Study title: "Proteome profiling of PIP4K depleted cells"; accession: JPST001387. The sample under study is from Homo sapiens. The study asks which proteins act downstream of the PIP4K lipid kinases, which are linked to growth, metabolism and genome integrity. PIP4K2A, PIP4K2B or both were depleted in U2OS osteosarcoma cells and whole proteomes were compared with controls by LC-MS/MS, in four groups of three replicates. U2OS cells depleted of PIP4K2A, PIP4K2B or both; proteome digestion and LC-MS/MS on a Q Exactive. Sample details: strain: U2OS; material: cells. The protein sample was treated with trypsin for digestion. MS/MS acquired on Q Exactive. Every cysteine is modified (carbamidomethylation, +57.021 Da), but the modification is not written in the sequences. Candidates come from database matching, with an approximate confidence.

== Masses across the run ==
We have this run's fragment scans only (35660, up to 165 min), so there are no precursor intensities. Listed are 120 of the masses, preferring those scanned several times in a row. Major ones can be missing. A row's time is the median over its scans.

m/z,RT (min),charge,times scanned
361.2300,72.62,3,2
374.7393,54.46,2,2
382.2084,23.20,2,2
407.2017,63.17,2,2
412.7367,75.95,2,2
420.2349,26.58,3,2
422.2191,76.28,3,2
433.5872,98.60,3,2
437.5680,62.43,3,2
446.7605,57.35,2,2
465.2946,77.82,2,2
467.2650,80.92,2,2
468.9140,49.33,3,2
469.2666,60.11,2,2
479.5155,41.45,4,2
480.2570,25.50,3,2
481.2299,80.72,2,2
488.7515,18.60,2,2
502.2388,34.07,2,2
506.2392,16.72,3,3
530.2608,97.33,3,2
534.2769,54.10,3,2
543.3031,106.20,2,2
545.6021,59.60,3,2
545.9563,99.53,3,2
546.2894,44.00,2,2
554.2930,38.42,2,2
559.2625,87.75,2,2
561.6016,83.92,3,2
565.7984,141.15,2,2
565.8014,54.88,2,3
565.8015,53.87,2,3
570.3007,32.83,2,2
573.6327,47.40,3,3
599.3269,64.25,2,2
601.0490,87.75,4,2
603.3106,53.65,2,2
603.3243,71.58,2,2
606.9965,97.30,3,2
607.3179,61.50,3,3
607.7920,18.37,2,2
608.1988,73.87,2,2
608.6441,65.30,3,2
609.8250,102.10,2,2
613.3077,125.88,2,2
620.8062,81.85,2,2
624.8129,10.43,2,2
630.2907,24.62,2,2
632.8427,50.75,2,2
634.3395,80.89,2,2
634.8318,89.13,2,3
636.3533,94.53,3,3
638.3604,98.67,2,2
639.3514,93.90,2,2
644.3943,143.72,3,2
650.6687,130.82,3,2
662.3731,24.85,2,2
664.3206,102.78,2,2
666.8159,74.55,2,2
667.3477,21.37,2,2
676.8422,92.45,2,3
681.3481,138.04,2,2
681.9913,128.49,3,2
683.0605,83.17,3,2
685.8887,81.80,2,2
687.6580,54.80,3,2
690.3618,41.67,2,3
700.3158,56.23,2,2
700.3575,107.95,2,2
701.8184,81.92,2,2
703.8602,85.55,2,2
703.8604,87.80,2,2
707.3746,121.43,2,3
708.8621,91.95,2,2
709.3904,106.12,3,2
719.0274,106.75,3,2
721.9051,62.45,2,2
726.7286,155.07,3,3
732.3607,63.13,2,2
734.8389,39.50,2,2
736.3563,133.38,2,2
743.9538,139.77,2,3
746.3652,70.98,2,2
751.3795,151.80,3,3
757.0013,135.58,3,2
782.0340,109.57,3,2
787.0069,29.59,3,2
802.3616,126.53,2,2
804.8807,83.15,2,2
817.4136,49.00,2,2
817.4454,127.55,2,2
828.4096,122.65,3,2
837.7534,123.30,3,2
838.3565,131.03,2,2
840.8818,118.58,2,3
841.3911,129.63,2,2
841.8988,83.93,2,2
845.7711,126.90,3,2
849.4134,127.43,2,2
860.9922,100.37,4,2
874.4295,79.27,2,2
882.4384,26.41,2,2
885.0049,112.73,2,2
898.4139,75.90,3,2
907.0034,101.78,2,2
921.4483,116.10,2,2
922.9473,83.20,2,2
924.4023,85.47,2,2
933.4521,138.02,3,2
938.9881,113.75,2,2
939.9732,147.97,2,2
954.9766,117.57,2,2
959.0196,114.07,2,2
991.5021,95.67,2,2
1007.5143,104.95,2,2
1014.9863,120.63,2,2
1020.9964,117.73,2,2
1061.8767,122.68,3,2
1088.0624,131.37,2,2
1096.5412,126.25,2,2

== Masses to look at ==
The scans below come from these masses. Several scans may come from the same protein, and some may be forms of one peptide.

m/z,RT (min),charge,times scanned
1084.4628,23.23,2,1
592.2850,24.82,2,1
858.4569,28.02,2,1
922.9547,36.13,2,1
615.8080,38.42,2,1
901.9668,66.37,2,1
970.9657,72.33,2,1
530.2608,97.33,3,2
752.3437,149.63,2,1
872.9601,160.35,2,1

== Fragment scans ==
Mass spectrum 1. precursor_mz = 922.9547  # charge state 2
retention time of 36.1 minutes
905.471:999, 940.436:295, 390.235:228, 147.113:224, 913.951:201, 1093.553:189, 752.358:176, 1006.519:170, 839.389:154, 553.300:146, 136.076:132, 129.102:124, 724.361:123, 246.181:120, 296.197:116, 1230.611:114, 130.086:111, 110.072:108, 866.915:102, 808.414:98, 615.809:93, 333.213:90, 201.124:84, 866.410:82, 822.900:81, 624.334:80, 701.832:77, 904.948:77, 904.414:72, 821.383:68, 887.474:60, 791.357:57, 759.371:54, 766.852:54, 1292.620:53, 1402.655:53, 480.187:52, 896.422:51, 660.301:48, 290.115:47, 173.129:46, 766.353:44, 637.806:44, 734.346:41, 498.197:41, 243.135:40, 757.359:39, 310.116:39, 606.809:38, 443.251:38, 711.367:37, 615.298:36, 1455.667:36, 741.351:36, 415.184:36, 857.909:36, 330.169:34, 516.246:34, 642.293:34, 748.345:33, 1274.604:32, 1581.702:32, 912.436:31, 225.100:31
Best candidate: LSLEGDHSTPPSAYGSVK
Confidence: 0.99
Other possibilities: none
From: Annexin A2 (ANXA2, P07355) (or a close relative)
Interpreted peaks:
ion	m/z
Imm-H	110.072
y1-H2O	129.102
y1-NH3	130.086
Imm-Y	136.076
y1	147.113
a2	173.129
b2	201.124
HS internal	225.100
LE internal	243.135
y2	246.181
b3-H2O	296.197
GDH internal	310.116
SLE internal	330.169
y3	333.213
y4	390.235
LEGD internal	415.184
b4	443.251
PPSAY internal	516.246
y5	553.300
y12-H2O 2+	606.809
b6	615.298
y12 2+	615.809
y6	624.334
b13-H2O 2+	637.806
y14 2+	701.832
y7	711.367
a7	724.361
b7-H2O	734.346
b7	752.358
y15 2+	766.353
y15 2+ M+1	766.852
b16-H2O 2+	791.357
y8	808.414
b8-H2O	821.383
y16 2+	822.900
b8	839.389
y17 2+	866.410
y17 2+ M+1	866.915
y9	905.471
a9	912.436
prec-H2O 2+	913.951
b9	940.436
y10	1006.519
y11	1093.553
y12	1230.611
b13-H2O	1274.604
b13	1292.620
y14	1402.655
b14	1455.667

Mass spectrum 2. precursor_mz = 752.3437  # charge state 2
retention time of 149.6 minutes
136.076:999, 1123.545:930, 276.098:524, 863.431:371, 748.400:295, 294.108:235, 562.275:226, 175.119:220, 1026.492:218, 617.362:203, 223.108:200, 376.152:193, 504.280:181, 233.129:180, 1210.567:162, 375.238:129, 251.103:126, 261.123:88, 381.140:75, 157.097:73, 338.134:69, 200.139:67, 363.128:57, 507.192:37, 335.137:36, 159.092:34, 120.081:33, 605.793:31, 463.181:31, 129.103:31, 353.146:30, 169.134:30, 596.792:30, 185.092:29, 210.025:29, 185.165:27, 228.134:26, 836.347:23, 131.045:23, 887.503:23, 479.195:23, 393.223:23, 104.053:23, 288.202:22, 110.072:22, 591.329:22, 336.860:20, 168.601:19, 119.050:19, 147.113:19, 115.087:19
Best candidate: [Carbamyl]-SYSPYDMLESIR
Confidence: 0.90
Other possibilities: none
From: Annexin A2 (ANXA2, P07355) (or a close relative)
Interpreted peaks:
ion	m/z
Imm-M	104.053
b1	131.045
Imm-Y	136.076
SP-CO internal	157.097
y1	175.119
SP internal	185.092
YS-CO internal	223.108
PY-CO internal	233.129
YS internal	251.103
PY internal	261.123
b2-H2O	276.098
y2	288.202
b2	294.108
a3	353.146
b3-H2O	363.128
y3	375.238
PYD internal	376.152
b3	381.140
SPYD internal	463.181
y4	504.280
PYDM internal	507.192
y9 2+	562.275
y10-H2O 2+	596.792
y10 2+	605.793
y5	617.362
y6	748.400
y7	863.431
y8	1026.492
y9	1123.545
y10	1210.567

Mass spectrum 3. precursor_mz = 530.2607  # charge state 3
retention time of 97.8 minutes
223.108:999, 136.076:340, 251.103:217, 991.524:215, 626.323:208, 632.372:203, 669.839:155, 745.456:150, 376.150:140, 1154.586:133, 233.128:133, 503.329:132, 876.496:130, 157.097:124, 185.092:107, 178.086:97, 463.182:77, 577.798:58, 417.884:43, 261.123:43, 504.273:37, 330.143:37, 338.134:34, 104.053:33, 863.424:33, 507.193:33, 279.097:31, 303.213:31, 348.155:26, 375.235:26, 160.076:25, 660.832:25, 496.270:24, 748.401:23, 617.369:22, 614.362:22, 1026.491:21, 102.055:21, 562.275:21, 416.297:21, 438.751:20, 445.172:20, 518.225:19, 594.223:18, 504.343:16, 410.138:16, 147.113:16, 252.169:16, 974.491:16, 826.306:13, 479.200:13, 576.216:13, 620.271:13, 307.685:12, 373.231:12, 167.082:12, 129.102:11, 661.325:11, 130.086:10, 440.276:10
Best candidate: SYSPYDMLESIRK
Confidence: 0.99
Other possibilities: none
From: Annexin A2 (ANXA2, P07355) (or a close relative)
Interpreted peaks:
ion	m/z
Imm-E	102.055
Imm-M	104.053
y1-H2O	129.102
y1-NH3	130.086
Imm-Y	136.076
y1	147.113
SP-CO internal	157.097
SP-H2O internal	167.082
SP internal	185.092
a2	223.108
PY-CO internal	233.128
b2	251.103
y4 2+	252.169
PY internal	261.123
YD internal	279.097
y2	303.213
y5-H2O 2+	307.685
YSP-H2O internal	330.143
b3	338.134
YSP internal	348.155
y6 2+	373.231
PYD internal	376.150
YDM internal	410.138
y3	416.297
y10 3+	417.884
y7 2+	438.751
SPYD internal	463.182
y8 2+	496.270
y4	503.329
PYDM internal	507.193
y9 2+	577.798
y5-H2O	614.362
PYDML internal	620.271
y10 2+	626.323
y5	632.372
y11-H2O 2+	660.832
y11-NH3 2+	661.325
y11 2+	669.839
y6	745.456
b7-H2O	826.306
y7	876.496
y8-NH3	974.491
y8	991.524
y9	1154.586

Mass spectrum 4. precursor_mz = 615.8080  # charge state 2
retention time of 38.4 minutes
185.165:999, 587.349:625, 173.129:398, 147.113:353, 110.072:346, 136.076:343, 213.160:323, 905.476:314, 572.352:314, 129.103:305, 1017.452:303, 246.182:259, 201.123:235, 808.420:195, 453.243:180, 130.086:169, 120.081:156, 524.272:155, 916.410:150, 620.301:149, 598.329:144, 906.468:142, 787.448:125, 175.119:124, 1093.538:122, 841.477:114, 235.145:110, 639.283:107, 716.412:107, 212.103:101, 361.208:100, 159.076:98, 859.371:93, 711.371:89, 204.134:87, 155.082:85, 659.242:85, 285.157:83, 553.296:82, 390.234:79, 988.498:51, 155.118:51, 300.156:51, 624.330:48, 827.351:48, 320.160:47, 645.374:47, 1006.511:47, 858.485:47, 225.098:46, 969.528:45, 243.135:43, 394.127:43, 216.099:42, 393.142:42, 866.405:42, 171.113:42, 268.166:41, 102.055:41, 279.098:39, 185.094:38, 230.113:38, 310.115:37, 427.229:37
Relative to scan 1, this peptide measures about 614.29 Da lighter. Recurring here: scan 1's y4, y5, y6, y7, y8, y9, y10 and y11. Shifted by that mass: scan 1's b8 to 225.098 (b2 here).
Best candidate: HSTPPSAYGSVK
Confidence: 0.99
Other possibilities: none
From: Annexin A2 (ANXA2, P07355) (or a close relative)
Interpreted peaks:
ion	m/z
Imm-H	110.072
y1-H2O	129.103
y1-NH3	130.086
Imm-Y	136.076
y1	147.113
b2	225.098
y2	246.182
y4	390.234
y9 2+	453.243
y5	553.296
y6	624.330
y7	711.371
y8	808.420
y9	905.476
y10-H2O	988.498
y10	1006.511
y11	1093.538

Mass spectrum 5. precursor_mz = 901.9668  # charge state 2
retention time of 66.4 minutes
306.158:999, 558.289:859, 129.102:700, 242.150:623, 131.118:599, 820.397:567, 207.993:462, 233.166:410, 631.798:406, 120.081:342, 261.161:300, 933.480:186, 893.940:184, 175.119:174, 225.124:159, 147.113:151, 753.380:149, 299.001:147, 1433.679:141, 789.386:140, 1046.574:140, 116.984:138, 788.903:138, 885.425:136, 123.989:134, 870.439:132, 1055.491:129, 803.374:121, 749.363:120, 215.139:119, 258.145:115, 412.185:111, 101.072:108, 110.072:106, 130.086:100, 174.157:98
Best candidate: KLQEEELLATQVDMR
Confidence: 0.99
Other possibilities: none
From: Coiled-coil domain-containing protein 50 (CCDC50, Q8IVM0)
Interpreted peaks:
ion	m/z
Imm-Q	101.072
y1	175.119
y2	306.158
y6	749.363
y7-NH3	803.374
y7	820.397
b7	870.439
y8	933.480
y9	1046.574
y12	1433.679

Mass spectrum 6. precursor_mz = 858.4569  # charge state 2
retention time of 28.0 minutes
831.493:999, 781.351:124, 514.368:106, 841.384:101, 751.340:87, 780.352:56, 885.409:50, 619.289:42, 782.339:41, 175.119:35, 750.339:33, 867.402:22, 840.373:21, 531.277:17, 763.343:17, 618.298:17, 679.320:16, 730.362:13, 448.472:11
Best candidate: NHGQVVSYLLKSGADK
Confidence: 0.60
Other possibilities: none of these [0.40]
From: Ankyrin repeat domain-containing protein 40 (ANKRD40, Q6AI12), if the peptide is right
Interpreted peaks:
ion	m/z
b6-NH3	618.298
y8	831.493
b8-H2O	867.402
b8	885.409

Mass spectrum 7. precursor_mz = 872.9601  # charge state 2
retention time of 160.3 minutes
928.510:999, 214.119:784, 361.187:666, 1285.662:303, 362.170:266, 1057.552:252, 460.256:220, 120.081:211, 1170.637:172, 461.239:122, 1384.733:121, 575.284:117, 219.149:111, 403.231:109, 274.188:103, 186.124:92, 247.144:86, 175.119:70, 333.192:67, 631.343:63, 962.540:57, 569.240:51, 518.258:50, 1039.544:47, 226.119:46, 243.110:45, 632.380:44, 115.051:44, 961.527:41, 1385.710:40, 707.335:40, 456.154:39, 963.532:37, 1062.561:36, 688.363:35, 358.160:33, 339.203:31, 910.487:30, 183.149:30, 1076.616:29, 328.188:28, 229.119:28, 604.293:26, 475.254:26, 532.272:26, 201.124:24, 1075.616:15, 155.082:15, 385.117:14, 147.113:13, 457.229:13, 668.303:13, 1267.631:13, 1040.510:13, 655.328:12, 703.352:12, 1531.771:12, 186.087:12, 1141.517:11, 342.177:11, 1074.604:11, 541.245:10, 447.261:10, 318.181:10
Best candidate: VDIFVKDVQPGSVADR
Confidence: 0.30
Other possibilities: NQELRSLISQYQHK isolated at M+1 [0.10]; none of these [0.60]
Another sequence also explains some of the peaks.
From: InaD-like protein (PATJ, Q8NI35), if the peptide is right
Interpreted peaks for the leading candidate:
ion	m/z
Imm-F	120.081
y1	175.119
b3	328.188
y3	361.187
a4	447.261
y4	460.256
b4	475.254
y6	604.293
y9-H2O	910.487
b12	1285.662
b13	1384.733

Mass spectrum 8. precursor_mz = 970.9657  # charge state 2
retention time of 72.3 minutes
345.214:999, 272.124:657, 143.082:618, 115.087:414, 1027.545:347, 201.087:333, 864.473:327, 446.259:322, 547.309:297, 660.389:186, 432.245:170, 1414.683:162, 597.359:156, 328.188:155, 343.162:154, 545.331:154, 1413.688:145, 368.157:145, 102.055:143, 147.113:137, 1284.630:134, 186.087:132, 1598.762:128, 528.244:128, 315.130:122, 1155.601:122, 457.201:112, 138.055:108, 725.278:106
Best candidate: AAEAGGAEEQYGFLTTPTK
Confidence: 0.99
Other possibilities: none
From: Microtubule-associated protein 1B (MAP1B, P46821)
Interpreted peaks:
ion	m/z
Imm-E	102.055
a2	115.087
b2	143.082
y1	147.113
AGG internal	186.087
AE internal	201.087
b3	272.124
EAGG internal	315.130
y3-NH3	328.188
b4	343.162
y3	345.214
YGF internal	368.157
y4	446.259
b6	457.201
b7	528.244
y5	547.309
y6	660.389
y8	864.473
y9	1027.545
y10	1155.601
y11	1284.630
y12	1413.688
y12 M+1	1414.683
y15	1598.762

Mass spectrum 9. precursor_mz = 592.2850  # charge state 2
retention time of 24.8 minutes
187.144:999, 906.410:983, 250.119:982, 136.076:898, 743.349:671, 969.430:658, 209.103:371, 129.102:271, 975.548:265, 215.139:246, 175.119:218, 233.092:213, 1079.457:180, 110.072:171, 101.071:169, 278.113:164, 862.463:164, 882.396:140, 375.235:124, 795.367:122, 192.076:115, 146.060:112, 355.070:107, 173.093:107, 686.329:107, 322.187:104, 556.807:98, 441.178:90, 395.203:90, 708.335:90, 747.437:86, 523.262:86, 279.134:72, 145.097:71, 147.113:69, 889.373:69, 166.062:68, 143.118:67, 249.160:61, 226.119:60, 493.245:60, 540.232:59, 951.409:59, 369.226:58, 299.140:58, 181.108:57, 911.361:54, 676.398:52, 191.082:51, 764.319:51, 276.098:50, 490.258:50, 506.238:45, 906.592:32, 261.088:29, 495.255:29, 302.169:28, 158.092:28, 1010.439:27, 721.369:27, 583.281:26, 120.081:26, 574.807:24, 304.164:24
Best candidate: TLSSSSMDLSR
Confidence: 0.99
Other possibilities: none
From: Kinesin light chain 2 (KLC2, Q9H0B6)
Interpreted peaks:
ion	m/z
y1-NH3	158.092
y1	175.119
a2	187.144
b2	215.139
b3	302.169
y3	375.235
y4	490.258
prec-H2O 2+	583.281
y6	708.335
y7	795.367
y8	882.396
y9	969.430
Apparently also in the isolation window: NYYGYQGYR (2+, m/z 592.26): b2 278.113, y3 395.203, b3 441.178, y4 523.262, y5 686.329, y6 743.349, y7 906.410

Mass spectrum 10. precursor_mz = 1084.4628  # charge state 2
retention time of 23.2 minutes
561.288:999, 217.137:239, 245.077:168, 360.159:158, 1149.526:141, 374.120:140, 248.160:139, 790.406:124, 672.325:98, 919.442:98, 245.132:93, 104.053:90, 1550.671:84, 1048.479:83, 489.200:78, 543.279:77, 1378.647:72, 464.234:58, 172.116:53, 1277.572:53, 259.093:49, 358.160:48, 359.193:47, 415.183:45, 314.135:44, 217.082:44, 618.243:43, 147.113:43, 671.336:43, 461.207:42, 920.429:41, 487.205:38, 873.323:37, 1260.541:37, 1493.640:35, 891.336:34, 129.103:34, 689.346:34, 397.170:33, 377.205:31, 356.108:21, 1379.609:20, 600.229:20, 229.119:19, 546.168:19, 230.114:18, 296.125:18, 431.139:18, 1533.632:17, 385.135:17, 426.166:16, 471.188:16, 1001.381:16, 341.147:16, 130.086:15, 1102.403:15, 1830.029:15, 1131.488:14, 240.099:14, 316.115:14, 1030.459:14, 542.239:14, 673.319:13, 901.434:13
Best candidate: MLDEEGDTQTEETQPSETK
Confidence: 0.99
Other possibilities: none
From: Eukaryotic translation initiation factor 2 subunit 2 (EIF2S2, P20042)
Interpreted peaks:
ion	m/z
Imm-M	104.053
y1-H2O	129.103
y1-NH3	130.086
y1	147.113
DT internal	217.082
a2	217.137
LD internal	229.119
TQ internal	230.114
DE internal	245.077
b2	245.132
y2	248.160
EE internal	259.093
PSE-H2O internal	296.125
PSE internal	314.135
EEG internal	316.115
DEE-H2O internal	356.108
LDE internal	358.160
y3-H2O	359.193
b3	360.159
DEE internal	374.120
y3	377.205
PSET internal	415.183
DEEG internal	431.139
a4	461.207
y4	464.234
b4-H2O	471.188
LDEE internal	487.205
b4	489.200
y5-H2O	543.279
y5	561.288
b5-H2O	600.229
b5	618.243
y6-H2O	671.336
y6-NH3	672.325
y6	689.346
b8-H2O	873.323
b8	891.336
y8-H2O	901.434
y8	919.442
b9-H2O	1001.381
y9-H2O	1030.459
y9	1048.479
y10	1149.526
y11	1277.572
y12	1378.647
y14	1550.671

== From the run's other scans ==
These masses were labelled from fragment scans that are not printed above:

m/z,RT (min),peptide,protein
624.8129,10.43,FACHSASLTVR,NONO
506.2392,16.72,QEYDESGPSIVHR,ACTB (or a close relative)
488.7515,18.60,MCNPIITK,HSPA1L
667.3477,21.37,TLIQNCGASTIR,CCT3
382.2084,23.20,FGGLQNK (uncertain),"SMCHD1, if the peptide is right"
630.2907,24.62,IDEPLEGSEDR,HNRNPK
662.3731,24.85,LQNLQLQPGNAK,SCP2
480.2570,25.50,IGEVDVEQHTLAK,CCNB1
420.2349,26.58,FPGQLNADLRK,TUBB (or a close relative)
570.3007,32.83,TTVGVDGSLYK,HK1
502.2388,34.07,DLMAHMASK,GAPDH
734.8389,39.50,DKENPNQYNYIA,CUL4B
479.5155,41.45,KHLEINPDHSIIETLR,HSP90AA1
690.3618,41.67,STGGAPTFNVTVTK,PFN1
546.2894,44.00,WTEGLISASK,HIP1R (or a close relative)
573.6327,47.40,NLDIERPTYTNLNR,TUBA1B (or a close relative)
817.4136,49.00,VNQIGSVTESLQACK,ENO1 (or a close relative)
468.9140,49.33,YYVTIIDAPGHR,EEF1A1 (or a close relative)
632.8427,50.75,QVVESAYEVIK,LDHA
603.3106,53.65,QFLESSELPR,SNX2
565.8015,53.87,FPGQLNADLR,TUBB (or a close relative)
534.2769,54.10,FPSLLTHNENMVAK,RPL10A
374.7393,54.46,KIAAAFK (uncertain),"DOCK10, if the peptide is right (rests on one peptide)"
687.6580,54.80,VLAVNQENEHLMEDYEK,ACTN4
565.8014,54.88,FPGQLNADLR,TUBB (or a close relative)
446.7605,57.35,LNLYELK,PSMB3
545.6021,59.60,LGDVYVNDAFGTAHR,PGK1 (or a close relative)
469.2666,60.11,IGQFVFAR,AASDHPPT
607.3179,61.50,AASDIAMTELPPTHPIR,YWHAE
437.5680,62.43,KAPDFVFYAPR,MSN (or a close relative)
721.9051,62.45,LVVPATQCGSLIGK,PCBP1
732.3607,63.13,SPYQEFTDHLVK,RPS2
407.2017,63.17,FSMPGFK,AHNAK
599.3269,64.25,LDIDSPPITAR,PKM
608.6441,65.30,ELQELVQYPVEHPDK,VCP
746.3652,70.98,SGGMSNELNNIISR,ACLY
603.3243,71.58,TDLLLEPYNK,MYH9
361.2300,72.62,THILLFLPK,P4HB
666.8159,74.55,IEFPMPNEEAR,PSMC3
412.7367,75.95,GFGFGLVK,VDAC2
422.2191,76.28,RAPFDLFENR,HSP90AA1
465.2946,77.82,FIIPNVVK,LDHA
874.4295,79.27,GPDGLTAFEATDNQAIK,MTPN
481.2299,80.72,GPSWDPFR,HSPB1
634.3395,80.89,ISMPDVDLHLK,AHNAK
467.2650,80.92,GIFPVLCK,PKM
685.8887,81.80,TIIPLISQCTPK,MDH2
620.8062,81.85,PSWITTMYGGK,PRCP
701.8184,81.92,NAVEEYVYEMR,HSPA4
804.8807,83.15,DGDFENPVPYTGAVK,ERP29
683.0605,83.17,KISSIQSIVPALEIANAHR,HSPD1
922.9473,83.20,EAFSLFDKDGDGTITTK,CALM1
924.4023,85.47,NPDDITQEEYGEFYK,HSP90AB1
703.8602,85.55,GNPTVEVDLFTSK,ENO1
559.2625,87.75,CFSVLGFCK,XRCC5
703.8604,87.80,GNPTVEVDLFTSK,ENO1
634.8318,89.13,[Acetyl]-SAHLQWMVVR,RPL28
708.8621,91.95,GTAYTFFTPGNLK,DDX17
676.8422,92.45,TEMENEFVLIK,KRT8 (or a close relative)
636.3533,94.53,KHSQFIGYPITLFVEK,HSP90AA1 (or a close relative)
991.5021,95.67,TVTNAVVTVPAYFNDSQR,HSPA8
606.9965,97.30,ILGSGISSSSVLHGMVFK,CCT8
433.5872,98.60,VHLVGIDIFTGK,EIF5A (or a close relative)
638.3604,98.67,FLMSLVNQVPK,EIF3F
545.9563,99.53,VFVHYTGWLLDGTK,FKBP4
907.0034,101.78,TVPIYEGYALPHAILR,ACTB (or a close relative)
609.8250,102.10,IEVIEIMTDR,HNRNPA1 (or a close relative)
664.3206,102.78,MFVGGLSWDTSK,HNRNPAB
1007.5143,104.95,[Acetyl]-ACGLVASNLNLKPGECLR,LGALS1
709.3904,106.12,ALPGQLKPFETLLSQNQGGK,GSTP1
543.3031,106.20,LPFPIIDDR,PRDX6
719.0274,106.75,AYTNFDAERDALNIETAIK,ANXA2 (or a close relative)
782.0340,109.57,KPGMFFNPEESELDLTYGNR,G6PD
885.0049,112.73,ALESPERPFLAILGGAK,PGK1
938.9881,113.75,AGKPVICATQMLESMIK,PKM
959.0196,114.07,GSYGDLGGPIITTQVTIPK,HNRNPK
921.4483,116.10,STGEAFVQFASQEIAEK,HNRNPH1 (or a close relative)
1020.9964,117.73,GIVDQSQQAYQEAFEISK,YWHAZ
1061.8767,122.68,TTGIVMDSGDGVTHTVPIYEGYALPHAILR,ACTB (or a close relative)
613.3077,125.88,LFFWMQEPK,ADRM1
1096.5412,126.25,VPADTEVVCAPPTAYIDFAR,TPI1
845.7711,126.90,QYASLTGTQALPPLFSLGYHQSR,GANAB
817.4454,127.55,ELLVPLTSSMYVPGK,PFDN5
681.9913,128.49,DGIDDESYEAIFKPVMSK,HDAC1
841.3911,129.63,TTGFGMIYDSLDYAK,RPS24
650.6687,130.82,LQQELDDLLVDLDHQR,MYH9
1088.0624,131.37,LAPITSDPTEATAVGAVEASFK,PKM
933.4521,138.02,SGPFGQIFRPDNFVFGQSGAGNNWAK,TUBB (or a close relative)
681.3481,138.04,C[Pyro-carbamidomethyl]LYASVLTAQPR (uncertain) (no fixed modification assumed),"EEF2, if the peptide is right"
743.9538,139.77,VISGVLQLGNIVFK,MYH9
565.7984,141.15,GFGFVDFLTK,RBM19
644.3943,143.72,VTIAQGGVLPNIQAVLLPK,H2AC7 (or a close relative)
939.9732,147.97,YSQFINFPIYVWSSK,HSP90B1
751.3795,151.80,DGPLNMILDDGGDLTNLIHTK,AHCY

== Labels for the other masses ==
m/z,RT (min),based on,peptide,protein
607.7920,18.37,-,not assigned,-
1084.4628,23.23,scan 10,MLDEEGDTQTEETQPSETK,EIF2S2
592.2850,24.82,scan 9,TLSSSSMDLSR,KLC2
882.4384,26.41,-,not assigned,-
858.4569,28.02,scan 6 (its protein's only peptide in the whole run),NHGQVVSYLLKSGADK (uncertain),"ANKRD40, if the peptide is right (rests on one peptide)"
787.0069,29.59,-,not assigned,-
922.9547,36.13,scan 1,LSLEGDHSTPPSAYGSVK,ANXA2 (or a close relative)
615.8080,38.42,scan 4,HSTPPSAYGSVK,ANXA2 (or a close relative)
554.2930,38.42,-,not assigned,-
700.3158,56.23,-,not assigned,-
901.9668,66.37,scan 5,KLQEEELLATQVDMR,CCDC50
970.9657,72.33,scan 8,AAEAGGAEEQYGFLTTPTK,MAP1B
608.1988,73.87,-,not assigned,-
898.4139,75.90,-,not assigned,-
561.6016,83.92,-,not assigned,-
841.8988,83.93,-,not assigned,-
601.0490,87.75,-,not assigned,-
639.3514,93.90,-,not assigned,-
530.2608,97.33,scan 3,SYSPYDMLESIRK,ANXA2 (or a close relative)
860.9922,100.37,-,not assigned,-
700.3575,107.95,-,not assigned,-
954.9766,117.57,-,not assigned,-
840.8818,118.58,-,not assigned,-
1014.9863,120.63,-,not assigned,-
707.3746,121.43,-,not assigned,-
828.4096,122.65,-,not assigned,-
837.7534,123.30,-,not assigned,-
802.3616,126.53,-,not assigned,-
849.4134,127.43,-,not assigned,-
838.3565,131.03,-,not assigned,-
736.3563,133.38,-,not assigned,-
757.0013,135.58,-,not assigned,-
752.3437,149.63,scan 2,[Carbamyl]-SYSPYDMLESIR,ANXA2 (or a close relative)
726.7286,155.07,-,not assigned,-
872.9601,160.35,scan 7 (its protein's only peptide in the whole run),VDIFVKDVQPGSVADR (only a guess),"PATJ, if the peptide is right (rests on one peptide)"

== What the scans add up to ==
- Scans 1, 2, 3 and 4: 4 peptides of Annexin A2 (ANXA2, P07355). These scans cover residues 11-28 and 234-246 of its 339 residues. Each could also come from a close relative.